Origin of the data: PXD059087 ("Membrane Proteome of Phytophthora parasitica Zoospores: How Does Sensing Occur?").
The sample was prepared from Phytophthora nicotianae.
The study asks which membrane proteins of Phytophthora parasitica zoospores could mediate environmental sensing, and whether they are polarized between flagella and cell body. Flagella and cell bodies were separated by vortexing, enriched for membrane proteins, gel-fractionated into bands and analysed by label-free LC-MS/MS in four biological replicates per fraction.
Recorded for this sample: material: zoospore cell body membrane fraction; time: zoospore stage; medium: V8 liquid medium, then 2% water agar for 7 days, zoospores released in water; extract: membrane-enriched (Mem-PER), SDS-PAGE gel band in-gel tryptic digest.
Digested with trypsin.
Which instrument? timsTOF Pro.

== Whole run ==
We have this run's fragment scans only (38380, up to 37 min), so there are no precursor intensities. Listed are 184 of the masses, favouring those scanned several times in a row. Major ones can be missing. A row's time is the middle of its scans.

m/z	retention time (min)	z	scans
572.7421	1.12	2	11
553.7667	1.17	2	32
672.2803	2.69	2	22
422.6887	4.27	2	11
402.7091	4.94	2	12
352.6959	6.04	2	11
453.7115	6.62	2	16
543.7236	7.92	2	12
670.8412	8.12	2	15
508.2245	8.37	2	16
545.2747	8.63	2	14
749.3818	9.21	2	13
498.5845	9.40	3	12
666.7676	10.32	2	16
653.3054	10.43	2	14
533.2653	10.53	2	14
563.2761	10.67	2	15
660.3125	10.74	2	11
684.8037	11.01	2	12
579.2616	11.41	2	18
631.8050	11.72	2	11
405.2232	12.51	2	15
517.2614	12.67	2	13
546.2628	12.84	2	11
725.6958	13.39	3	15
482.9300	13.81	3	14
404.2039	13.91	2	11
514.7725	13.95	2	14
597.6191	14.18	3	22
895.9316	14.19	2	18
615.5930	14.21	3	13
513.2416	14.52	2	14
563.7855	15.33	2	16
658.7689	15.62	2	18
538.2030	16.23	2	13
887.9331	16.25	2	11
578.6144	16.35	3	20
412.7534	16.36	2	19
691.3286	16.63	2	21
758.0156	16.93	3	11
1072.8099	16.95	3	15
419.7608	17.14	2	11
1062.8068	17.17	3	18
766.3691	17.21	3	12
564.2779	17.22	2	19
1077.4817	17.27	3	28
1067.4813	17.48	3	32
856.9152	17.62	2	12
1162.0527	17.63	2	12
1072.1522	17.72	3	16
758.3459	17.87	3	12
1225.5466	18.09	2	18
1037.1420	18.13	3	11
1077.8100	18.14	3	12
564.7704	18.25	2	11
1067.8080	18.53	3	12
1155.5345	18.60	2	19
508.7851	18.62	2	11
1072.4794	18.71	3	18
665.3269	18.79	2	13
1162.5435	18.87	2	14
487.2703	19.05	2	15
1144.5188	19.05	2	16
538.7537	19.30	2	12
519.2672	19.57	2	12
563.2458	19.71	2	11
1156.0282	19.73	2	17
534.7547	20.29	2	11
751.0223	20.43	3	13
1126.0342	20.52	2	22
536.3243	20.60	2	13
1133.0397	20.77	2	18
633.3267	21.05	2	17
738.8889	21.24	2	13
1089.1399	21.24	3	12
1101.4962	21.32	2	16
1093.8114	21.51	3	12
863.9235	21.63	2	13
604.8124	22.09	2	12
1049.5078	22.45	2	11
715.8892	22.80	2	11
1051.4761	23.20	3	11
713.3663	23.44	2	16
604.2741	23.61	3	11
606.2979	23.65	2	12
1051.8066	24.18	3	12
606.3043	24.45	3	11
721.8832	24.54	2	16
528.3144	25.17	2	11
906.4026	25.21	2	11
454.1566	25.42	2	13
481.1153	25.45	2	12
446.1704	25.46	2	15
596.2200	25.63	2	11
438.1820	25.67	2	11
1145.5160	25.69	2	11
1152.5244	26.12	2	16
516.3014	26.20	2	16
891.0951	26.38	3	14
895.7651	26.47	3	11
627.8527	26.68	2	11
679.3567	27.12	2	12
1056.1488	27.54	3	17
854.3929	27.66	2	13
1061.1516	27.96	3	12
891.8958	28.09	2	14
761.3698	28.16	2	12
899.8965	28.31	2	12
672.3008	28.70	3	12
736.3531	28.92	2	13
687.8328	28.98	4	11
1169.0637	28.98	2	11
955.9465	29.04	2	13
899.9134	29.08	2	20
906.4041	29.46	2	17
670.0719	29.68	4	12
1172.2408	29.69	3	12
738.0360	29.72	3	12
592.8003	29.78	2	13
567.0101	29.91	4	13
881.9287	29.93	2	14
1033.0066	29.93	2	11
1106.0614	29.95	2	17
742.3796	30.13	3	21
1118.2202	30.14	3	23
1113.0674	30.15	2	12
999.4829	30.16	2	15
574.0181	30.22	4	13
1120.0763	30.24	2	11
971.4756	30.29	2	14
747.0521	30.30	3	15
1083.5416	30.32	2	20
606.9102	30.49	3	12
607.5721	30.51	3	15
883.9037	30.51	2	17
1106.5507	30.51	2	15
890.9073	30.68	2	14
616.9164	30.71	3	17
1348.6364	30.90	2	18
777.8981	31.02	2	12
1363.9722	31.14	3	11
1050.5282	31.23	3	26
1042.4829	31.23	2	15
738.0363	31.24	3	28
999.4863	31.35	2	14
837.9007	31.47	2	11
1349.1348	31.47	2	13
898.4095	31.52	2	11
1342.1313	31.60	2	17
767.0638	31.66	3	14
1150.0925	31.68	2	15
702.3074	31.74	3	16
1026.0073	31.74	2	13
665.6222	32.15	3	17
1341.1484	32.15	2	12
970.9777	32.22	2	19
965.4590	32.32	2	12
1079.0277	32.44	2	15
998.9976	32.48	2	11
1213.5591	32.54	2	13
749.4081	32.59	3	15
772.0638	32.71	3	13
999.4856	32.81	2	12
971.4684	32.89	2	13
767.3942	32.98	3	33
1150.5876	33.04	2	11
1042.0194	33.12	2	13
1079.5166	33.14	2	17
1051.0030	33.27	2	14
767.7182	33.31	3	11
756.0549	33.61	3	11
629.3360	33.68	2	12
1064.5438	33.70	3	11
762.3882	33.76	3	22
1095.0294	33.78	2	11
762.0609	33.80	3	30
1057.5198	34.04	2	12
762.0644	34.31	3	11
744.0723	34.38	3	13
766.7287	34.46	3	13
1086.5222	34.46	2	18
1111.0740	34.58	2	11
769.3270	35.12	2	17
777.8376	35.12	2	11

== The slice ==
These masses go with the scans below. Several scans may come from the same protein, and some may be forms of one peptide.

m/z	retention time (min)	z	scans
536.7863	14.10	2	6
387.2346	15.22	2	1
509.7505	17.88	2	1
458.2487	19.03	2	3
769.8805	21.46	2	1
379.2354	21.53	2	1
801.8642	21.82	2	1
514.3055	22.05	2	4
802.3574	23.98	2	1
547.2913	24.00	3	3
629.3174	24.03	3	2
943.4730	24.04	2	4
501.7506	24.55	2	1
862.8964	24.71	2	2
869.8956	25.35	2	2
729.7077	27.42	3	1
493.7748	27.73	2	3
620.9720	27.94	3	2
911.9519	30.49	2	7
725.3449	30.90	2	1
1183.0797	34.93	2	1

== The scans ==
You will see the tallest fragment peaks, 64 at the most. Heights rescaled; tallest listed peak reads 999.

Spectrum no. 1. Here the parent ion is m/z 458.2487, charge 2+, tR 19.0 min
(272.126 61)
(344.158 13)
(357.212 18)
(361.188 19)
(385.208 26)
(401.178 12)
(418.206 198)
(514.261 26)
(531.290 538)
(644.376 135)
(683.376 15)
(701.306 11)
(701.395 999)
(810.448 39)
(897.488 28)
Potential peptides:
- DVGIIGADR (0.99)
Annotation:
(272.126 61) b3
(344.158 13) y3-NH3
(357.212 18) a4
(361.188 19) y3
(385.208 26) b4
(401.178 12) y4-NH3
(418.206 198) y4
(514.261 26) y5-NH3
(531.290 538) y5
(644.376 135) y6
(683.376 15) y7-H2O
(701.306 11) none
(701.395 999) y7
(810.448 39) none
(897.488 28) none

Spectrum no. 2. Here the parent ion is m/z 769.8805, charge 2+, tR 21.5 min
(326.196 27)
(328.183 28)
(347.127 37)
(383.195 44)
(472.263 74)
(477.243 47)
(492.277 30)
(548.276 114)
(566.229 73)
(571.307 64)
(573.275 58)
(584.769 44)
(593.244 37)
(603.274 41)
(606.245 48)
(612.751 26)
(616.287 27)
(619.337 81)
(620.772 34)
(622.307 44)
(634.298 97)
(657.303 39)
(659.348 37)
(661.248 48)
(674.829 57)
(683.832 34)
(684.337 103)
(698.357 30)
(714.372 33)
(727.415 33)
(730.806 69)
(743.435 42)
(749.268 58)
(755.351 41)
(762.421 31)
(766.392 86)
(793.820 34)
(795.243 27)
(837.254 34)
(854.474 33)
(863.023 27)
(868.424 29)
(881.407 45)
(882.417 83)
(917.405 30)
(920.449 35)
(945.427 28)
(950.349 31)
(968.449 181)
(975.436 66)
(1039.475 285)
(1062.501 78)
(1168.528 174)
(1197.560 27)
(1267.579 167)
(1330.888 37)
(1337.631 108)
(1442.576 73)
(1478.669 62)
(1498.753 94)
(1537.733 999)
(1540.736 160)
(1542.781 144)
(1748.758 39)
Potential peptides:
- TAVVEASDFAAGTSGR (0.99)
Annotation:
(326.196 27) none
(328.183 28) none
(347.127 37) none
(383.195 44) none
(472.263 74) none
(477.243 47) y5
(492.277 30) none
(548.276 114) y6
(566.229 73) none
(571.307 64) b6
(573.275 58) none
(584.769 44) y12(2+)
(593.244 37) none
(603.274 41) none
(606.245 48) none
(612.751 26) none
(616.287 27) none
(619.337 81) none
(620.772 34) none
(622.307 44) none
(634.298 97) y13(2+)
(657.303 39) none
(659.348 37) none
(661.248 48) none
(674.829 57) y14-H2O(2+)
(683.832 34) y14(2+)
(684.337 103) none
(698.357 30) none
(714.372 33) none
(727.415 33) none
(730.806 69) none
(743.435 42) none
(749.268 58) none
(755.351 41) b8-H2O
(762.421 31) none
(766.392 86) y8
(793.820 34) none
(795.243 27) none
(837.254 34) none
(854.474 33) none
(863.023 27) none
(868.424 29) none
(881.407 45) y9
(882.417 83) none
(917.405 30) none
(920.449 35) b9
(945.427 28) none
(950.349 31) none
(968.449 181) y10
(975.436 66) none
(1039.475 285) y11
(1062.501 78) b11
(1168.528 174) y12
(1197.560 27) none
(1267.579 167) y13
(1330.888 37) none
(1337.631 108) none
(1442.576 73) none
(1478.669 62) none
(1498.753 94) none
(1537.733 999) none
(1540.736 160) none
(1542.781 144) none
(1748.758 39) none

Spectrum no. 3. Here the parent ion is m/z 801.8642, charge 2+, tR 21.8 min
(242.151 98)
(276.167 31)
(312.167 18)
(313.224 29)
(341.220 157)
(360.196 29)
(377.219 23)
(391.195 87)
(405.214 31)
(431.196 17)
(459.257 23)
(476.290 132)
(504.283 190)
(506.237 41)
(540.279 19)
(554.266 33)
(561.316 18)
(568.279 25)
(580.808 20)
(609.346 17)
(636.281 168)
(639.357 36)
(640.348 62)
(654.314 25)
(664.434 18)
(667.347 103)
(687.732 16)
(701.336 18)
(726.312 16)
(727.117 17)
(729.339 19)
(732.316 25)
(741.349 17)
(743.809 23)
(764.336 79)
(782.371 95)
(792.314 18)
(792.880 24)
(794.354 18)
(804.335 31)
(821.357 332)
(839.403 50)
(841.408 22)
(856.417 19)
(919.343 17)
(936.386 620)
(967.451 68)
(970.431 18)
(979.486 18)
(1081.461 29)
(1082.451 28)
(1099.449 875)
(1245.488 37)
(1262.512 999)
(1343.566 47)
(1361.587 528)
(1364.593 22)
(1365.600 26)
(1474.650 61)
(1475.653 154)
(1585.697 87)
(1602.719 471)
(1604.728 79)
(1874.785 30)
Potential peptides:
- GAIVYYDGQMNDTR (0.99)
Annotation:
(242.151 98) b3
(276.167 31) y2
(312.167 18) none
(313.224 29) a4
(341.220 157) b4
(360.196 29) none
(377.219 23) none
(391.195 87) y3
(405.214 31) none
(431.196 17) none
(459.257 23) none
(476.290 132) a5
(504.283 190) b5
(506.237 41) none
(540.279 19) none
(554.266 33) none
(561.316 18) none
(568.279 25) none
(580.808 20) none
(609.346 17) none
(636.281 168) y5
(639.357 36) none
(640.348 62) none
(654.314 25) none
(664.434 18) none
(667.347 103) b6
(687.732 16) none
(701.336 18) none
(726.312 16) none
(727.117 17) none
(729.339 19) none
(732.316 25) none
(741.349 17) none
(743.809 23) none
(764.336 79) y6
(782.371 95) b7
(792.314 18) none
(792.880 24) none
(794.354 18) none
(804.335 31) y7-NH3
(821.357 332) y7
(839.403 50) b8
(841.408 22) none
(856.417 19) none
(919.343 17) none
(936.386 620) y8
(967.451 68) b9
(970.431 18) none
(979.486 18) none
(1081.461 29) b10-NH3
(1082.451 28) none
(1099.449 875) y9
(1245.488 37) y10-NH3
(1262.512 999) y10
(1343.566 47) y11-H2O
(1361.587 528) y11
(1364.593 22) none
(1365.600 26) none
(1474.650 61) y12
(1475.653 154) none
(1585.697 87) none
(1602.719 471) parent
(1604.728 79) none
(1874.785 30) none

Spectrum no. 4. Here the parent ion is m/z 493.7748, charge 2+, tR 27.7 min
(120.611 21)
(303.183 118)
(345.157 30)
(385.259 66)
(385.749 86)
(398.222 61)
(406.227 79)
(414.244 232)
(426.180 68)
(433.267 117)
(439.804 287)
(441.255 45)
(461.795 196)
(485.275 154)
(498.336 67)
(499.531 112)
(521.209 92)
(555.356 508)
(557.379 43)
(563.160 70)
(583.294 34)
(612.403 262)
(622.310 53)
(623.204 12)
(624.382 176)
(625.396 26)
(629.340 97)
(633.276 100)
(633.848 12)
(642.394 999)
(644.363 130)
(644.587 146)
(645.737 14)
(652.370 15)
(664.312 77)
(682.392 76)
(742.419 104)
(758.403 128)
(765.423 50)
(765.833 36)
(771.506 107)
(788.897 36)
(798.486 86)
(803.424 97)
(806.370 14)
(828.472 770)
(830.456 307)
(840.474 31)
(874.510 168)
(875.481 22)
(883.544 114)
Potential peptides:
- SAWSGIRPL (0.99)
Annotation:
(120.611 21) none
(303.183 118) none
(345.157 30) b3
(385.259 66) y3
(385.749 86) none
(398.222 61) none
(406.227 79) y7-NH3(2+)
(414.244 232) int. SGIR
(426.180 68) none
(433.267 117) none
(439.804 287) none
(441.255 45) y8-H2O(2+)
(461.795 196) none
(485.275 154) none
(498.336 67) y4
(499.531 112) none
(521.209 92) none
(555.356 508) y5
(557.379 43) none
(563.160 70) none
(583.294 34) none
(612.403 262) none
(622.310 53) none
(623.204 12) none
(624.382 176) y6-H2O
(625.396 26) none
(629.340 97) none
(633.276 100) none
(633.848 12) none
(642.394 999) y6
(644.363 130) none
(644.587 146) none
(645.737 14) none
(652.370 15) none
(664.312 77) none
(682.392 76) none
(742.419 104) none
(758.403 128) b7
(765.423 50) none
(765.833 36) none
(771.506 107) none
(788.897 36) none
(798.486 86) none
(803.424 97) none
(806.370 14) none
(828.472 770) y7
(830.456 307) none
(840.474 31) none
(874.510 168) none
(875.481 22) none
(883.544 114) none

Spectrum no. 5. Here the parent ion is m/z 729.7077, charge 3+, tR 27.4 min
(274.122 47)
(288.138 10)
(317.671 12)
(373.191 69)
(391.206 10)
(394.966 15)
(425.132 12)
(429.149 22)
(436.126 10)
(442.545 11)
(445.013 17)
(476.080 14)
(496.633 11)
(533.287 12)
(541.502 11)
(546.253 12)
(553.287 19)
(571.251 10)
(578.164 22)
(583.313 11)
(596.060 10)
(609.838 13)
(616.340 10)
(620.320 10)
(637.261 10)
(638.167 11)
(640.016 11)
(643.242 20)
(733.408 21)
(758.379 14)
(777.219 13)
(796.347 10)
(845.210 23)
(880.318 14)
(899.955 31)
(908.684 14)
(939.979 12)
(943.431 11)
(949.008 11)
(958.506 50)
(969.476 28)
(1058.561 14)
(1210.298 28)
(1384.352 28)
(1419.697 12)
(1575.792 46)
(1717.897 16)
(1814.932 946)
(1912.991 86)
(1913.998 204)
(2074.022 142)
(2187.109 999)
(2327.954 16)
Potential peptides:
- IC[Carbamidomethyl]VPAAGVHTVLPDHFSPNR (0.90)
Annotation:
(274.122 47) b2
(288.138 10) none
(317.671 12) none
(373.191 69) b3
(391.206 10) none
(394.966 15) none
(425.132 12) none
(429.149 22) none
(436.126 10) none
(442.545 11) none
(445.013 17) none
(476.080 14) none
(496.633 11) none
(533.287 12) int. PAAGVH
(541.502 11) none
(546.253 12) none
(553.287 19) b11(2+)
(571.251 10) none
(578.164 22) none
(583.313 11) none
(596.060 10) none
(609.838 13) b12(2+)
(616.340 10) none
(620.320 10) y5
(637.261 10) none
(638.167 11) none
(640.016 11) none
(643.242 20) none
(733.408 21) none
(758.379 14) none
(777.219 13) none
(796.347 10) none
(845.210 23) none
(880.318 14) none
(899.955 31) none
(908.684 14) none
(939.979 12) none
(943.431 11) none
(949.008 11) y18-NH3(2+)
(958.506 50) none
(969.476 28) none
(1058.561 14) none
(1210.298 28) none
(1384.352 28) none
(1419.697 12) y12
(1575.792 46) y14
(1717.897 16) y16
(1814.932 946) y17
(1912.991 86) none
(1913.998 204) y18
(2074.022 142) y19
(2187.109 999) parent
(2327.954 16) none

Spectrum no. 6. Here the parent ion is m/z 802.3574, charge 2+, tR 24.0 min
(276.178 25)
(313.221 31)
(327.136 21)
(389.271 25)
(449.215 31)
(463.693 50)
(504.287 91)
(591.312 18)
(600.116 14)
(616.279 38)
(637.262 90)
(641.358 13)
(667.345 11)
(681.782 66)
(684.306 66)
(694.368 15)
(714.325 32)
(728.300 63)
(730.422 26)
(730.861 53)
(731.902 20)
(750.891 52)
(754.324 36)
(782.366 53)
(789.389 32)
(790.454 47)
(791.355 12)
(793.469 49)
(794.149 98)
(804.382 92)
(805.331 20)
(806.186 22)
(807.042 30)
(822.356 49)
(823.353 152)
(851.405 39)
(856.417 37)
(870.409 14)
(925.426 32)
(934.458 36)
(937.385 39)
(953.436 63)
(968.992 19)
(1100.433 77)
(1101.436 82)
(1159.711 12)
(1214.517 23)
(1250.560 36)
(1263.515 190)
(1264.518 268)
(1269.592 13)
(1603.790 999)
Against scan 3, this peptide measures about 0.99 Da heavier. The peaks in common include that scan's b5, b6 and b7. Shifted by that mass: scan 3's y5 to 637.262, y7 to 822.356, y8 to 937.385, y9 to 1100.433, y10 to 1263.515.
Potential peptides:
- GAIVYYDGQMN[Deamidated]DTR (0.80)
Annotation:
(276.178 25) none
(313.221 31) none
(327.136 21) none
(389.271 25) none
(449.215 31) none
(463.693 50) none
(504.287 91) b5
(591.312 18) none
(600.116 14) none
(616.279 38) none
(637.262 90) y5
(641.358 13) none
(667.345 11) b6
(681.782 66) y11(2+)
(684.306 66) none
(694.368 15) none
(714.325 32) none
(728.300 63) none
(730.422 26) none
(730.861 53) none
(731.902 20) none
(750.891 52) none
(754.324 36) none
(782.366 53) b7
(789.389 32) none
(790.454 47) none
(791.355 12) none
(793.469 49) none
(794.149 98) none
(804.382 92) none
(805.331 20) none
(806.186 22) none
(807.042 30) none
(822.356 49) y7
(823.353 152) none
(851.405 39) none
(856.417 37) none
(870.409 14) none
(925.426 32) none
(934.458 36) none
(937.385 39) y8
(953.436 63) none
(968.992 19) none
(1100.433 77) y9
(1101.436 82) y9 iso1
(1159.711 12) none
(1214.517 23) none
(1250.560 36) none
(1263.515 190) y10
(1264.518 268) y10 iso1
(1269.592 13) none
(1603.790 999) none

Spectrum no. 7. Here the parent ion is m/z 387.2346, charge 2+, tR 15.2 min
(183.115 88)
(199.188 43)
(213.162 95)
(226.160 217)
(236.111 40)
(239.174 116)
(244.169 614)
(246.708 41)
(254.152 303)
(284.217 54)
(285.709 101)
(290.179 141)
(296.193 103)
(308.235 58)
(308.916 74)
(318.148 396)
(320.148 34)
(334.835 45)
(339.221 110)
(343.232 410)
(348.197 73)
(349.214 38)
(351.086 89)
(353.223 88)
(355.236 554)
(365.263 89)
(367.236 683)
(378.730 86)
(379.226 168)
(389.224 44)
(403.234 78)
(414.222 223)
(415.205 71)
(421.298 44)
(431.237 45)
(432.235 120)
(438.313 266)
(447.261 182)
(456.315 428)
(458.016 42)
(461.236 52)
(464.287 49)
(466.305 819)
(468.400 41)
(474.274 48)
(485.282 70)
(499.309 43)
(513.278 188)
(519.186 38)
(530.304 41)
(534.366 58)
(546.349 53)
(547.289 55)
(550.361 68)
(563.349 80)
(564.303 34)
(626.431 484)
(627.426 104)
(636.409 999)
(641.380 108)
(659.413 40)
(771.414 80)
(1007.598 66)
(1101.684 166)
Potential peptides:
- M[Oxidation]GLIVPK (0.95)
Annotation:
(183.115 88) none
(199.188 43) none
(213.162 95) none
(226.160 217) none
(236.111 40) none
(239.174 116) none
(244.169 614) y2
(246.708 41) none
(254.152 303) b3-CH4SO
(284.217 54) none
(285.709 101) none
(290.179 141) none
(296.193 103) none
(308.235 58) none
(308.916 74) none
(318.148 396) b3
(320.148 34) none
(334.835 45) none
(339.221 110) none
(343.232 410) y3
(348.197 73) none
(349.214 38) none
(351.086 89) none
(353.223 88) none
(355.236 554) parent-CH4SO(2+)
(365.263 89) none
(367.236 683) b4-CH4SO
(378.730 86) none
(379.226 168) none
(389.224 44) none
(403.234 78) none
(414.222 223) none
(415.205 71) none
(421.298 44) none
(431.237 45) b4
(432.235 120) none
(438.313 266) y4-H2O
(447.261 182) none
(456.315 428) y4
(458.016 42) none
(461.236 52) none
(464.287 49) none
(466.305 819) b5-CH4SO
(468.400 41) none
(474.274 48) none
(485.282 70) none
(499.309 43) none
(513.278 188) none
(519.186 38) none
(530.304 41) b5
(534.366 58) none
(546.349 53) none
(547.289 55) none
(550.361 68) none
(563.349 80) none
(564.303 34) none
(626.431 484) y6
(627.426 104) none
(636.409 999) none
(641.380 108) none
(659.413 40) none
(771.414 80) none
(1007.598 66) none
(1101.684 166) none

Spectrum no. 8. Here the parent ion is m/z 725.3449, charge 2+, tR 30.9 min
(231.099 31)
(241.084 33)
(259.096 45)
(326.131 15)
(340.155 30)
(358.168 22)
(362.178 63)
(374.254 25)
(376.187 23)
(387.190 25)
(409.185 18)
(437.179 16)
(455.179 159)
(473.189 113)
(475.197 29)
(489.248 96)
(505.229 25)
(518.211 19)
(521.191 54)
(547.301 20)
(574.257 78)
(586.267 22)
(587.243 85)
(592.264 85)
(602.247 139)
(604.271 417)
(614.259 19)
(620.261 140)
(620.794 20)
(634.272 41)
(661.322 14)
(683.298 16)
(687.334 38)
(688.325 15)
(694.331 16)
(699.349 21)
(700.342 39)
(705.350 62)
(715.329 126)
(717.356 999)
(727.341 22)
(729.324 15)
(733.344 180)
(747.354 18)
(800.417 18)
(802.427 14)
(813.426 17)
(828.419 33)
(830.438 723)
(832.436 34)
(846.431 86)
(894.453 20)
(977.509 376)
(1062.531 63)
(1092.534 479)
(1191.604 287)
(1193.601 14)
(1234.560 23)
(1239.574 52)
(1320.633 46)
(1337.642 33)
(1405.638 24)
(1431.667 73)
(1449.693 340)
Potential peptides:
- EEVDFIIDEANR (0.99)
Annotation:
(231.099 31) a2
(241.084 33) b2-H2O
(259.096 45) b2
(326.131 15) none
(340.155 30) b3-H2O
(358.168 22) b3
(362.178 63) none
(374.254 25) none
(376.187 23) int. DFI
(387.190 25) none
(409.185 18) none
(437.179 16) none
(455.179 159) b4-H2O
(473.189 113) b4
(475.197 29) none
(489.248 96) y4
(505.229 25) none
(518.211 19) none
(521.191 54) none
(547.301 20) none
(574.257 78) none
(586.267 22) y5-H2O
(587.243 85) y5-NH3
(592.264 85) a5
(602.247 139) b5-H2O
(604.271 417) y5
(614.259 19) none
(620.261 140) b5
(620.794 20) none
(634.272 41) none
(661.322 14) none
(683.298 16) none
(687.334 38) none
(688.325 15) none
(694.331 16) none
(699.349 21) y6-H2O
(700.342 39) none
(705.350 62) a6
(715.329 126) b6-H2O
(717.356 999) y6
(727.341 22) none
(729.324 15) none
(733.344 180) b6
(747.354 18) none
(800.417 18) none
(802.427 14) none
(813.426 17) y7-NH3
(828.419 33) b7-H2O
(830.438 723) y7
(832.436 34) none
(846.431 86) b7
(894.453 20) none
(977.509 376) y8
(1062.531 63) none
(1092.534 479) y9
(1191.604 287) y10
(1193.601 14) none
(1234.560 23) none
(1239.574 52) none
(1320.633 46) y11
(1337.642 33) none
(1405.638 24) none
(1431.667 73) none
(1449.693 340) parent

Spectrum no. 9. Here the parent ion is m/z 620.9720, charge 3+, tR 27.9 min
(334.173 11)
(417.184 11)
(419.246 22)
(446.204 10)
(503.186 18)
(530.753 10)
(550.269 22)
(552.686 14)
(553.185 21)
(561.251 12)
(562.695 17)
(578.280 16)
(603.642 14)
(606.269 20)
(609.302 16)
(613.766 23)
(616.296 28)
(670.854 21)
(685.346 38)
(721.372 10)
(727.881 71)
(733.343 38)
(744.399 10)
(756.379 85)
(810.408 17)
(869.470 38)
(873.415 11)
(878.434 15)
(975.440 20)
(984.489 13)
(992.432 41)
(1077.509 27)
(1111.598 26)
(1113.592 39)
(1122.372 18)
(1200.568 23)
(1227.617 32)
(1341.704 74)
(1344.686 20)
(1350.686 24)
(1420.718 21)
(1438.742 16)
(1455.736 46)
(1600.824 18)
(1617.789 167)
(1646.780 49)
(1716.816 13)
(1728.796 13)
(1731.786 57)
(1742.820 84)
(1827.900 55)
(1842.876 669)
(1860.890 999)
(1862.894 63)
Potential peptides:
- ENYNLDKDIAEHLMR (0.99)
Annotation:
(334.173 11) y5-H2O(2+)
(417.184 11) none
(419.246 22) y3
(446.204 10) none
(503.186 18) b4-H2O
(530.753 10) none
(550.269 22) none
(552.686 14) none
(553.185 21) none
(561.251 12) none
(562.695 17) none
(578.280 16) none
(603.642 14) none
(606.269 20) none
(609.302 16) none
(613.766 23) none
(616.296 28) none
(670.854 21) y11(2+)
(685.346 38) y5
(721.372 10) none
(727.881 71) y12(2+)
(733.343 38) none
(744.399 10) none
(756.379 85) y6
(810.408 17) none
(869.470 38) y7
(873.415 11) none
(878.434 15) none
(975.440 20) none
(984.489 13) y8
(992.432 41) b8
(1077.509 27) none
(1111.598 26) none
(1113.592 39) none
(1122.372 18) none
(1200.568 23) none
(1227.617 32) y10
(1341.704 74) none
(1344.686 20) none
(1350.686 24) none
(1420.718 21) none
(1438.742 16) none
(1455.736 46) none
(1600.824 18) none
(1617.789 167) y13
(1646.780 49) none
(1716.816 13) none
(1728.796 13) none
(1731.786 57) none
(1742.820 84) none
(1827.900 55) none
(1842.876 669) none
(1860.890 999) parent
(1862.894 63) none

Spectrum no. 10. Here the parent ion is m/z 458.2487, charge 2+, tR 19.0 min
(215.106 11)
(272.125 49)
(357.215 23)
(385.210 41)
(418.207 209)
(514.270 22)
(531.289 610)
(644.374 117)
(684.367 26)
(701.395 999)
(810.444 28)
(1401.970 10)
The same precursor as scan 1 and at about the same time. The peaks in common include that scan's b3, b4, y4, y5, y6 and y7.
Potential peptides:
- DVGIIGADR (0.99)
Annotation:
(215.106 11) b2
(272.125 49) b3
(357.215 23) a4
(385.210 41) b4
(418.207 209) y4
(514.270 22) y5-NH3
(531.289 610) y5
(644.374 117) y6
(684.367 26) y7-NH3
(701.395 999) y7
(810.444 28) none
(1401.970 10) none

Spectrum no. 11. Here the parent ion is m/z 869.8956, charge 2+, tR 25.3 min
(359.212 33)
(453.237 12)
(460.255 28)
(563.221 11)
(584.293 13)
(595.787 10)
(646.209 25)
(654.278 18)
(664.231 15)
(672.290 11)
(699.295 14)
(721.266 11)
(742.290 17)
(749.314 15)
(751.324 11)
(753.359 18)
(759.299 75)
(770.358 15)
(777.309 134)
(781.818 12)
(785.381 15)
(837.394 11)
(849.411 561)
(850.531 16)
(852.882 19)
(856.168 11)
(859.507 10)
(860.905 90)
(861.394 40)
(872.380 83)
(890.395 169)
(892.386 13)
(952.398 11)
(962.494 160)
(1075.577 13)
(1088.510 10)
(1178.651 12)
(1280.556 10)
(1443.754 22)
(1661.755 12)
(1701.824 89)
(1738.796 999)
Potential peptides:
- C[Carbamidomethyl]E[Methyl]DGSTIIPYETPSR (0.25)
- C[Carbamidomethyl]ED[Methyl]GSTIIPYETPSR (0.15)
The site of the modification is ambiguous.
Annotation, taking the likeliest candidate:
(359.212 33) none
(453.237 12) none
(460.255 28) y4
(563.221 11) none
(584.293 13) none
(595.787 10) none
(646.209 25) b6-H2O
(654.278 18) none
(664.231 15) b6
(672.290 11) none
(699.295 14) none
(721.266 11) none
(742.290 17) none
(749.314 15) a7
(751.324 11) none
(753.359 18) none
(759.299 75) b7-H2O
(770.358 15) none
(777.309 134) b7
(781.818 12) none
(785.381 15) none
(837.394 11) none
(849.411 561) y7
(850.531 16) none
(852.882 19) none
(856.168 11) none
(859.507 10) none
(860.905 90) parent-H2O(2+)
(861.394 40) parent-NH3(2+)
(872.380 83) b8-H2O
(890.395 169) b8
(892.386 13) none
(952.398 11) none
(962.494 160) y8
(1075.577 13) y9
(1088.510 10) none
(1178.651 12) none
(1280.556 10) none
(1443.754 22) none
(1661.755 12) none
(1701.824 89) none
(1738.796 999) parent

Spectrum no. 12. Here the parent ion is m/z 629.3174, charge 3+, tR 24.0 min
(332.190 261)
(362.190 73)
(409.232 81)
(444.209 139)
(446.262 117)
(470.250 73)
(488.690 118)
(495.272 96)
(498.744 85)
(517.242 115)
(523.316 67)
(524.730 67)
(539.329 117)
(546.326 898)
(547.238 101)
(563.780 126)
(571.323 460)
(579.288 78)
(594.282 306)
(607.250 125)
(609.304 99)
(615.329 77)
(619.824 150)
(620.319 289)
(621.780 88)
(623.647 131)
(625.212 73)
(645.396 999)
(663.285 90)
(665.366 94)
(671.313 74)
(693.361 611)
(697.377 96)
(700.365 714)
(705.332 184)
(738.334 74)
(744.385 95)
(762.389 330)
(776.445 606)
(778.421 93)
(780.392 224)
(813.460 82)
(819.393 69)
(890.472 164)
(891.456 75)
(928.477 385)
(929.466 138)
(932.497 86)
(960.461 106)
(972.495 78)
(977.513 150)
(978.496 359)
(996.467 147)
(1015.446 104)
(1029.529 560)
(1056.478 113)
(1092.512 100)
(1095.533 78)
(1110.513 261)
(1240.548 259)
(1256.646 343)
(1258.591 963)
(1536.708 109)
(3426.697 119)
Potential peptides:
- EHVVEVSESNMVTIAGGK (0.99)
Annotation:
(332.190 261) y4
(362.190 73) none
(409.232 81) none
(444.209 139) none
(446.262 117) none
(470.250 73) none
(488.690 118) none
(495.272 96) none
(498.744 85) b9(2+)
(517.242 115) none
(523.316 67) none
(524.730 67) none
(539.329 117) none
(546.326 898) y6
(547.238 101) none
(563.780 126) none
(571.323 460) none
(579.288 78) none
(594.282 306) none
(607.250 125) none
(609.304 99) none
(615.329 77) none
(619.824 150) none
(620.319 289) none
(621.780 88) none
(623.647 131) parent-NH3(3+)
(625.212 73) none
(645.396 999) y7
(663.285 90) none
(665.366 94) a6
(671.313 74) none
(693.361 611) b6
(697.377 96) none
(700.365 714) none
(705.332 184) none
(738.334 74) none
(744.385 95) none
(762.389 330) b7-H2O
(776.445 606) y8
(778.421 93) none
(780.392 224) b7
(813.460 82) none
(819.393 69) none
(890.472 164) y9
(891.456 75) none
(928.477 385) none
(929.466 138) none
(932.497 86) none
(960.461 106) none
(972.495 78) none
(977.513 150) y10
(978.496 359) none
(996.467 147) b9
(1015.446 104) none
(1029.529 560) none
(1056.478 113) none
(1092.512 100) b10-H2O
(1095.533 78) none
(1110.513 261) b10
(1240.548 259) none
(1256.646 343) none
(1258.591 963) none
(1536.708 109) none
(3426.697 119) none

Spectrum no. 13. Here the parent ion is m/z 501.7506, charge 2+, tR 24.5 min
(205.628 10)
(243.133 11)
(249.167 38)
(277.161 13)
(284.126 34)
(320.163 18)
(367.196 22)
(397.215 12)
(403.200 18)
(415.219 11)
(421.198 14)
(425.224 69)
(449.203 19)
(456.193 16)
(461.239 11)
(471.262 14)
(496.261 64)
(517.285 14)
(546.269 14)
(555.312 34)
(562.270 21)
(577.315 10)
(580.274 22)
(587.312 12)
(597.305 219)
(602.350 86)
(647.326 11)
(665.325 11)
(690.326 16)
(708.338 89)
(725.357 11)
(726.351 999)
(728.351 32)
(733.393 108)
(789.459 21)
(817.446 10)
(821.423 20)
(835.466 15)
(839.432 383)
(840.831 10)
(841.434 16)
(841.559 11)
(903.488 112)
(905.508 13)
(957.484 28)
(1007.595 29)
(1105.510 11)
Potential peptides:
- YLETAFMK (0.99)
Annotation:
(205.628 10) none
(243.133 11) int. LE
(249.167 38) none
(277.161 13) none
(284.126 34) none
(320.163 18) int. TAF
(367.196 22) none
(397.215 12) none
(403.200 18) none
(415.219 11) int. LETA
(421.198 14) none
(425.224 69) y3
(449.203 19) int. ETAF
(456.193 16) none
(461.239 11) none
(471.262 14) none
(496.261 64) y4
(517.285 14) none
(546.269 14) none
(555.312 34) none
(562.270 21) none
(577.315 10) none
(580.274 22) y5-NH3
(587.312 12) none
(597.305 219) y5
(602.350 86) none
(647.326 11) none
(665.325 11) none
(690.326 16) none
(708.338 89) y6-H2O
(725.357 11) b6
(726.351 999) y6
(728.351 32) none
(733.393 108) none
(789.459 21) none
(817.446 10) none
(821.423 20) y7-H2O
(835.466 15) none
(839.432 383) y7
(840.831 10) none
(841.434 16) none
(841.559 11) none
(903.488 112) none
(905.508 13) none
(957.484 28) none
(1007.595 29) none
(1105.510 11) none

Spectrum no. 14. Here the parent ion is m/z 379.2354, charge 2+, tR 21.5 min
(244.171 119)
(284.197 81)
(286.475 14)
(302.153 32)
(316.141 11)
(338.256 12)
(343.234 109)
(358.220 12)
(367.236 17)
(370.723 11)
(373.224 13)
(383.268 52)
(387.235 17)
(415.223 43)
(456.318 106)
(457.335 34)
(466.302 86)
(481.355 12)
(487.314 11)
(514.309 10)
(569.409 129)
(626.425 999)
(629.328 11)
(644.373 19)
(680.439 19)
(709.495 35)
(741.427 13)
Against scan 7, this peptide measures about 16.00 Da lighter. The peaks in common include that scan's y3, y4 and y6. Shifted by that mass: that scan's b3 to 302.153, b5 to 514.309.
Potential peptides:
- MGLIVPK (0.99)
Annotation:
(244.171 119) none
(284.197 81) int. GLI
(286.475 14) none
(302.153 32) b3
(316.141 11) none
(338.256 12) none
(343.234 109) y3
(358.220 12) none
(367.236 17) none
(370.723 11) parent-NH3(2+)
(373.224 13) none
(383.268 52) int. GLIV
(387.235 17) none
(415.223 43) none
(456.318 106) y4
(457.335 34) none
(466.302 86) none
(481.355 12) none
(487.314 11) none
(514.309 10) b5
(569.409 129) y5
(626.425 999) y6
(629.328 11) none
(644.373 19) none
(680.439 19) none
(709.495 35) none
(741.427 13) none

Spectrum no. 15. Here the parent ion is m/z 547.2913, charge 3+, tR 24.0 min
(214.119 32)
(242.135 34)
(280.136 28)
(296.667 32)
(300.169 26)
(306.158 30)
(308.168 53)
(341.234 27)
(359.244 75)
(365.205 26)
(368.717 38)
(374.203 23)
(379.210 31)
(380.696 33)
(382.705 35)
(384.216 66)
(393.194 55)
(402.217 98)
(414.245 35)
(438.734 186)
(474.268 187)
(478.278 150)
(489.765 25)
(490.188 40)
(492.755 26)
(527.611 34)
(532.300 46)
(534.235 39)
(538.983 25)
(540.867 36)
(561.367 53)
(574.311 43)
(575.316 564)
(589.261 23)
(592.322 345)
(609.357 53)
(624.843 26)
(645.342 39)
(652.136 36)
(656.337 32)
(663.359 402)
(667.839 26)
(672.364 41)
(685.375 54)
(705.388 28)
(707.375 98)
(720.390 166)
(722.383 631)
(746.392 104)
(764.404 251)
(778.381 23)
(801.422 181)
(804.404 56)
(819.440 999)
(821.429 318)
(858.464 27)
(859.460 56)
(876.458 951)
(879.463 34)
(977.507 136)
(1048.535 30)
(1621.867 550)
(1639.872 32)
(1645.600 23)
Potential peptides:
- AHAVVNATGPFTDAIR (0.99)
Annotation:
(214.119 32) int. VN
(242.135 34) none
(280.136 28) none
(296.667 32) b6(2+)
(300.169 26) none
(306.158 30) none
(308.168 53) none
(341.234 27) none
(359.244 75) y3
(365.205 26) none
(368.717 38) none
(374.203 23) none
(379.210 31) b4
(380.696 33) none
(382.705 35) b8(2+)
(384.216 66) none
(393.194 55) none
(402.217 98) b9-H2O(2+)
(414.245 35) none
(438.734 186) y8(2+)
(474.268 187) y4
(478.278 150) b5
(489.765 25) none
(490.188 40) none
(492.755 26) none
(527.611 34) none
(532.300 46) none
(534.235 39) none
(538.983 25) none
(540.867 36) none
(561.367 53) none
(574.311 43) b6-H2O
(575.316 564) y5
(589.261 23) none
(592.322 345) b6
(609.357 53) none
(624.843 26) none
(645.342 39) b7-H2O
(652.136 36) none
(656.337 32) none
(663.359 402) b7
(667.839 26) none
(672.364 41) none
(685.375 54) none
(705.388 28) none
(707.375 98) y14-H2O(2+)
(720.390 166) none
(722.383 631) y6
(746.392 104) b8-H2O
(764.404 251) b8
(778.381 23) none
(801.422 181) y7-H2O
(804.404 56) b9-NH3
(819.440 999) y7
(821.429 318) b9
(858.464 27) none
(859.460 56) none
(876.458 951) y8
(879.463 34) none
(977.507 136) y9
(1048.535 30) y10
(1621.867 550) none
(1639.872 32) none
(1645.600 23) none

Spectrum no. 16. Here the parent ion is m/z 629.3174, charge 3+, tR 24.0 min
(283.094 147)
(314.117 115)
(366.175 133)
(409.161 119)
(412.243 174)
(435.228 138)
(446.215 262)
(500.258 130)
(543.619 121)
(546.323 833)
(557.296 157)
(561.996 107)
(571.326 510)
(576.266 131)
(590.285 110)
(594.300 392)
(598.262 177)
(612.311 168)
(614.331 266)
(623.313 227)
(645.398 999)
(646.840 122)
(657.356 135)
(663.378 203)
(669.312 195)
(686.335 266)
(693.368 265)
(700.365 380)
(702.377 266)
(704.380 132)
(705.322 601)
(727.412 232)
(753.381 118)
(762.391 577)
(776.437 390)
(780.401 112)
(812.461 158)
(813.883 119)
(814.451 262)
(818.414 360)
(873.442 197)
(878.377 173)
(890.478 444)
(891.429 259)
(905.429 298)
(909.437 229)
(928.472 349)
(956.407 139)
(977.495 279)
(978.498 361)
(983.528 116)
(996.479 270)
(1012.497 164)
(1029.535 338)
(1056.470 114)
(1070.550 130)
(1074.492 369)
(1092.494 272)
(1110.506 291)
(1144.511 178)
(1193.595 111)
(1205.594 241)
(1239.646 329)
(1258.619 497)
Same precursor as scan 12 and at about the same time. Recurring here: that scan's b7, b9, b10, y6, y7, y8, y9 and y10.
Potential peptides:
- EHVVEVSESNMVTIAGGK (0.99)
Annotation:
(283.094 147) none
(314.117 115) none
(366.175 133) b3
(409.161 119) none
(412.243 174) none
(435.228 138) none
(446.215 262) b8-H2O(2+)
(500.258 130) none
(543.619 121) none
(546.323 833) y6
(557.296 157) none
(561.996 107) none
(571.326 510) none
(576.266 131) none
(590.285 110) none
(594.300 392) b5
(598.262 177) none
(612.311 168) none
(614.331 266) none
(623.313 227) parent-H2O(3+)
(645.398 999) y7
(646.840 122) y13(2+)
(657.356 135) none
(663.378 203) none
(669.312 195) none
(686.335 266) none
(693.368 265) b6
(700.365 380) none
(702.377 266) none
(704.380 132) none
(705.322 601) none
(727.412 232) none
(753.381 118) none
(762.391 577) b7-H2O
(776.437 390) y8
(780.401 112) b7
(812.461 158) none
(813.883 119) none
(814.451 262) none
(818.414 360) none
(873.442 197) y9-NH3
(878.377 173) none
(890.478 444) y9
(891.429 259) b8-H2O
(905.429 298) none
(909.437 229) b8
(928.472 349) none
(956.407 139) none
(977.495 279) y10
(978.498 361) none
(983.528 116) none
(996.479 270) b9
(1012.497 164) none
(1029.535 338) none
(1056.470 114) none
(1070.550 130) none
(1074.492 369) none
(1092.494 272) b10-H2O
(1110.506 291) b10
(1144.511 178) none
(1193.595 111) y12
(1205.594 241) none
(1239.646 329) none
(1258.619 497) none

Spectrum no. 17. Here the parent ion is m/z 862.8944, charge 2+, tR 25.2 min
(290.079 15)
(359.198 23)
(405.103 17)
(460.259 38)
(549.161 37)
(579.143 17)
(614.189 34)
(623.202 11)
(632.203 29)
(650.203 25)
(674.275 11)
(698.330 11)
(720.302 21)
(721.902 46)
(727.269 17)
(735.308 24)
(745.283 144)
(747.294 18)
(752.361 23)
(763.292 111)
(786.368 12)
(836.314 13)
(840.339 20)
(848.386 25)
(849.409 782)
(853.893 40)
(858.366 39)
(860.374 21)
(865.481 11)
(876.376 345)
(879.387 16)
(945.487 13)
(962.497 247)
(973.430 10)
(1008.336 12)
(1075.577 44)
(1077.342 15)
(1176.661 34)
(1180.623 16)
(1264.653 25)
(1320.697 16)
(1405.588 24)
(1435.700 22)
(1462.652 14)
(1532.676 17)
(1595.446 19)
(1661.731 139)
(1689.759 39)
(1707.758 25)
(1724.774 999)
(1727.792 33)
Potential peptides:
- C[Carbamidomethyl]EDGSTIIPYETPSR (0.99)
Annotation:
(290.079 15) b2
(359.198 23) y3
(405.103 17) b3
(460.259 38) y4
(549.161 37) b5
(579.143 17) none
(614.189 34) none
(623.202 11) none
(632.203 29) b6-H2O
(650.203 25) b6
(674.275 11) none
(698.330 11) none
(720.302 21) none
(721.902 46) none
(727.269 17) none
(735.308 24) none
(745.283 144) b7-H2O
(747.294 18) none
(752.361 23) y6
(763.292 111) b7
(786.368 12) none
(836.314 13) none
(840.339 20) none
(848.386 25) a8
(849.409 782) y7
(853.893 40) parent-H2O(2+)
(858.366 39) b8-H2O
(860.374 21) none
(865.481 11) none
(876.376 345) b8
(879.387 16) none
(945.487 13) none
(962.497 247) y8
(973.430 10) b9
(1008.336 12) none
(1075.577 44) y9
(1077.342 15) none
(1176.661 34) none
(1180.623 16) none
(1264.653 25) none
(1320.697 16) y12
(1405.588 24) none
(1435.700 22) y13
(1462.652 14) none
(1532.676 17) b14-H2O
(1595.446 19) none
(1661.731 139) none
(1689.759 39) none
(1707.758 25) none
(1724.774 999) parent
(1727.792 33) none

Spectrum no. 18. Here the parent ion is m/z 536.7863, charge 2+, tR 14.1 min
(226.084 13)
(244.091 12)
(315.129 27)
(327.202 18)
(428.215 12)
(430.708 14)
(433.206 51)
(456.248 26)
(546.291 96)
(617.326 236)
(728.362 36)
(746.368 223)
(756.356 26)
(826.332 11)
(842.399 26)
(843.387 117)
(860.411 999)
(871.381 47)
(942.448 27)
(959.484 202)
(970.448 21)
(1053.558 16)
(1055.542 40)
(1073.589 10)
Potential peptides:
- LVNEALEER (0.99)
Annotation:
(226.084 13) int. NE-H2O
(244.091 12) int. NE
(315.129 27) int. NEA
(327.202 18) b3
(428.215 12) int. NEAL
(430.708 14) y7(2+)
(433.206 51) y3
(456.248 26) b4
(546.291 96) y4
(617.326 236) y5
(728.362 36) y6-H2O
(746.368 223) y6
(756.356 26) none
(826.332 11) none
(842.399 26) y7-H2O
(843.387 117) y7-NH3
(860.411 999) y7
(871.381 47) none
(942.448 27) y8-NH3
(959.484 202) y8
(970.448 21) none
(1053.558 16) none
(1055.542 40) none
(1073.589 10) none

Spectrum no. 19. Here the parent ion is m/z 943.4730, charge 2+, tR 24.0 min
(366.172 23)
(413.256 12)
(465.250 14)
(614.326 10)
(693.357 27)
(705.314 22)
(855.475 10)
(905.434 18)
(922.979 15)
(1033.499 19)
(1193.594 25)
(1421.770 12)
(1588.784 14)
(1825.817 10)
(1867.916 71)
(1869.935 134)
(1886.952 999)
The same neutral mass as scan 16, at another charge and at about the same time. The peaks in common include that scan's b3, b6 and y12.
Potential peptides:
- EHVVEVSESNMVTIAGGK (0.60)
Annotation:
(366.172 23) b3
(413.256 12) none
(465.250 14) b4
(614.326 10) none
(693.357 27) b6
(705.314 22) none
(855.475 10) none
(905.434 18) none
(922.979 15) none
(1033.499 19) none
(1193.594 25) y12
(1421.770 12) none
(1588.784 14) none
(1825.817 10) none
(1867.916 71) none
(1869.935 134) none
(1886.952 999) none

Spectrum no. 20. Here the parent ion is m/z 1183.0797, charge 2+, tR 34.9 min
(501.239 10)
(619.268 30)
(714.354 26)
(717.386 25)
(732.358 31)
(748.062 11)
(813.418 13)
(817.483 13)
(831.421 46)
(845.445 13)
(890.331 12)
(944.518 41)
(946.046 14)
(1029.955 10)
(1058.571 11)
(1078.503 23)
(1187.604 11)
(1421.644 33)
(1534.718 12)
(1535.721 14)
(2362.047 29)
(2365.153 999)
Potential peptides:
- EQFDVLVIGGGATGSGC[Carbamidomethyl]ALDAATR (0.90)
Annotation:
(501.239 10) none
(619.268 30) b5
(714.354 26) b6-H2O
(717.386 25) y7
(732.358 31) b6
(748.062 11) none
(813.418 13) b7-H2O
(817.483 13) none
(831.421 46) b7
(845.445 13) none
(890.331 12) none
(944.518 41) b8
(946.046 14) none
(1029.955 10) none
(1058.571 11) b10
(1078.503 23) y11
(1187.604 11) none
(1421.644 33) y16
(1534.718 12) y17
(1535.721 14) y17 iso1
(2362.047 29) none
(2365.153 999) parent

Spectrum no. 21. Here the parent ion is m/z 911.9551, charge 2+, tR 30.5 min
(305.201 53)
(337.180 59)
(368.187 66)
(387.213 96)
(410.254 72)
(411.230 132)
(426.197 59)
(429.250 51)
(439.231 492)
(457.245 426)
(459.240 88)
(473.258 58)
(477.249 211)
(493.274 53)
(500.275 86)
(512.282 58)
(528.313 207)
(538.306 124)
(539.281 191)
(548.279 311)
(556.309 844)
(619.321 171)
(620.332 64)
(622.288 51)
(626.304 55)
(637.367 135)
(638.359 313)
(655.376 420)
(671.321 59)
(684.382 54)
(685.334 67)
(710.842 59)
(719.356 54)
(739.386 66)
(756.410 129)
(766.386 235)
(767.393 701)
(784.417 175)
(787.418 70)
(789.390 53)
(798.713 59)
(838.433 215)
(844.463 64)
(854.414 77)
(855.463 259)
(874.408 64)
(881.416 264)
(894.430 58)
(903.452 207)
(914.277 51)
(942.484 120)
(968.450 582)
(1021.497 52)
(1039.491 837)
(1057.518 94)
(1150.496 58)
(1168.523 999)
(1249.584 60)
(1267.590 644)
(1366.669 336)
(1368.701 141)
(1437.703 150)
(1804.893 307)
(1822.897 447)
Relative to scan 2, this peptide measures about 284.15 Da heavier. The peaks in common include scan 2's y5, y6, y8, y9, y10, y11, y12 and y13. Moved by the same mass: scan 2's b6 to 855.463 (b9 here).
Potential peptides:
- GLNTAVVEASDFAAGTSGR (0.99)
Annotation:
(305.201 53) none
(337.180 59) none
(368.187 66) b4-H2O
(387.213 96) none
(410.254 72) none
(411.230 132) none
(426.197 59) none
(429.250 51) a5
(439.231 492) b5-H2O
(457.245 426) b5
(459.240 88) y5-H2O
(473.258 58) none
(477.249 211) y5
(493.274 53) none
(500.275 86) none
(512.282 58) none
(528.313 207) a6
(538.306 124) b6-H2O
(539.281 191) b6-NH3
(548.279 311) y6
(556.309 844) b6
(619.321 171) y7
(620.332 64) none
(622.288 51) none
(626.304 55) none
(637.367 135) b7-H2O
(638.359 313) b7-NH3
(655.376 420) b7
(671.321 59) none
(684.382 54) none
(685.334 67) none
(710.842 59) y15-NH3(2+)
(719.356 54) y15(2+)
(739.386 66) none
(756.410 129) none
(766.386 235) y8
(767.393 701) b8-NH3
(784.417 175) b8
(787.418 70) none
(789.390 53) none
(798.713 59) none
(838.433 215) b9-NH3
(844.463 64) none
(854.414 77) none
(855.463 259) b9
(874.408 64) none
(881.416 264) y9
(894.430 58) none
(903.452 207) parent-NH3(2+)
(914.277 51) none
(942.484 120) b10
(968.450 582) y10
(1021.497 52) none
(1039.491 837) y11
(1057.518 94) b11
(1150.496 58) y12-H2O
(1168.523 999) y12
(1249.584 60) y13-H2O
(1267.590 644) y13
(1366.669 336) y14
(1368.701 141) none
(1437.703 150) y15
(1804.893 307) none
(1822.897 447) parent

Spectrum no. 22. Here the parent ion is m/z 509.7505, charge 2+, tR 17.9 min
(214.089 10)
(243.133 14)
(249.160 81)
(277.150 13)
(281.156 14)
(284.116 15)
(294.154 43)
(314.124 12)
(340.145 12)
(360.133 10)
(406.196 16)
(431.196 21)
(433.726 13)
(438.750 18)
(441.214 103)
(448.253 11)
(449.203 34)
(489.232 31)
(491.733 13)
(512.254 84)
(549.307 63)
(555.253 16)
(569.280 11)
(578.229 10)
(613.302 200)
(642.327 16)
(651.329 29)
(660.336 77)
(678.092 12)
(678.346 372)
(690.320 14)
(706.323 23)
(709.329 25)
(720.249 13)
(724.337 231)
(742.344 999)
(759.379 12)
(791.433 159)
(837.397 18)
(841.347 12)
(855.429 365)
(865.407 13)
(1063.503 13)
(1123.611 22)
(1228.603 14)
Relative to scan 13, the neutral mass is about 16.00 Da heavier. Moved by the same mass: that scan's y3 to 441.214, y4 to 512.254, y5 to 613.302, y6 to 742.344, y7 to 855.429.
Potential peptides:
- YLETAFM[Oxidation]K (0.99)
Annotation:
(214.089 10) none
(243.133 14) int. LE
(249.160 81) a2
(277.150 13) b2
(281.156 14) none
(284.116 15) none
(294.154 43) none
(314.124 12) none
(340.145 12) none
(360.133 10) none
(406.196 16) b3
(431.196 21) none
(433.726 13) none
(438.750 18) none
(441.214 103) y3
(448.253 11) y4-CH4SO
(449.203 34) int. ETAF
(489.232 31) b4-H2O
(491.733 13) none
(512.254 84) y4
(549.307 63) y5-CH4SO
(555.253 16) none
(569.280 11) none
(578.229 10) none
(613.302 200) y5
(642.327 16) none
(651.329 29) none
(660.336 77) none
(678.092 12) none
(678.346 372) y6-CH4SO
(690.320 14) none
(706.323 23) none
(709.329 25) none
(720.249 13) none
(724.337 231) y6-H2O
(742.344 999) y6
(759.379 12) none
(791.433 159) y7-CH4SO
(837.397 18) none
(841.347 12) none
(855.429 365) y7
(865.407 13) none
(1063.503 13) none
(1123.611 22) none
(1228.603 14) none

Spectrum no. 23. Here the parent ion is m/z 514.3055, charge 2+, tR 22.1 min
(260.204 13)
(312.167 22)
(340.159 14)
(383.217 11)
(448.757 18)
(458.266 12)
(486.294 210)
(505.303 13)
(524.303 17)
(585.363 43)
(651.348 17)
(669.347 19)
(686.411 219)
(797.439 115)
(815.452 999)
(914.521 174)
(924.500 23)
Potential peptides:
- LVETVPEIK (0.99)
Annotation:
(260.204 13) none
(312.167 22) none
(340.159 14) none
(383.217 11) none
(448.757 18) y8-H2O(2+)
(458.266 12) none
(486.294 210) y4
(505.303 13) parent-H2O(2+)
(524.303 17) none
(585.363 43) y5
(651.348 17) none
(669.347 19) none
(686.411 219) y6
(797.439 115) y7-H2O
(815.452 999) y7
(914.521 174) y8
(924.500 23) none

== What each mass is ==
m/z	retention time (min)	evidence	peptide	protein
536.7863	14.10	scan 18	LVNEALEER	Glycerol-3-phosphate dehydrogenase (W2GX94)
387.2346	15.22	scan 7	M[Oxidation]GLIVPK	Glycerol-3-phosphate dehydrogenase (W2GX94)
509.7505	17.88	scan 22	YLETAFM[Oxidation]K	Glycerol-3-phosphate dehydrogenase (W2GX94)
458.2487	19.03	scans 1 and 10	DVGIIGADR	Glycerol-3-phosphate dehydrogenase (W2GX94)
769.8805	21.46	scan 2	TAVVEASDFAAGTSGR	Glycerol-3-phosphate dehydrogenase (W2GX94)
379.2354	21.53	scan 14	MGLIVPK	Glycerol-3-phosphate dehydrogenase (W2GX94)
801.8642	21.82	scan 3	GAIVYYDGQMNDTR	Glycerol-3-phosphate dehydrogenase (W2GX94)
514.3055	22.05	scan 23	LVETVPEIK	Glycerol-3-phosphate dehydrogenase (W2GX94)
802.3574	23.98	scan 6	GAIVYYDGQMN[Deamidated]DTR (uncertain)	Glycerol-3-phosphate dehydrogenase (W2GX94), if the peptide is right
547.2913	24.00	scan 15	AHAVVNATGPFTDAIR	Glycerol-3-phosphate dehydrogenase (W2GX94)
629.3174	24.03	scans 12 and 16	EHVVEVSESNMVTIAGGK	Glycerol-3-phosphate dehydrogenase (W2GX94)
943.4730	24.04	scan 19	EHVVEVSESNMVTIAGGK (uncertain)	Glycerol-3-phosphate dehydrogenase (W2GX94), if the peptide is right
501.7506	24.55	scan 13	YLETAFMK	Glycerol-3-phosphate dehydrogenase (W2GX94)
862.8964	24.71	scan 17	C[Carbamidomethyl]EDGSTIIPYETPSR	Glycerol-3-phosphate dehydrogenase (W2GX94)
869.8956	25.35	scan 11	C[Carbamidomethyl]E[Methyl]DGSTIIPYETPSR (only a guess)	Glycerol-3-phosphate dehydrogenase (W2GX94), if the peptide is right
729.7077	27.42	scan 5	IC[Carbamidomethyl]VPAAGVHTVLPDHFSPNR	Glycerol-3-phosphate dehydrogenase (W2GX94)
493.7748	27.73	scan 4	SAWSGIRPL	Glycerol-3-phosphate dehydrogenase (W2GX94)
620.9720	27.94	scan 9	ENYNLDKDIAEHLMR	Glycerol-3-phosphate dehydrogenase (W2GX94)
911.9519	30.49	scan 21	GLNTAVVEASDFAAGTSGR	Glycerol-3-phosphate dehydrogenase (W2GX94)
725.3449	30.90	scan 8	EEVDFIIDEANR	Glycerol-3-phosphate dehydrogenase (W2GX94)
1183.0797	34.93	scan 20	EQFDVLVIGGGATGSGC[Carbamidomethyl]ALDAATR	Glycerol-3-phosphate dehydrogenase (W2GX94)

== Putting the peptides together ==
- Scans 1, 2, 3, 4, 5, 7, 8, 9, 10, 12, 13, 14, 15, 16, 17, 18, 20, 21, 22 and 23: 16 peptides of Glycerol-3-phosphate dehydrogenase (AM587_10005591, W2GX94). These scans cover residues 46-60, 70-112, 123-130, 138-146, 217-230, 281-296, 306-332, 368-379, 392-400, 417-434, 449-457, 467-475 and 493-507 of its 615 residues. Scans 6, 11 and 19 may belong here too.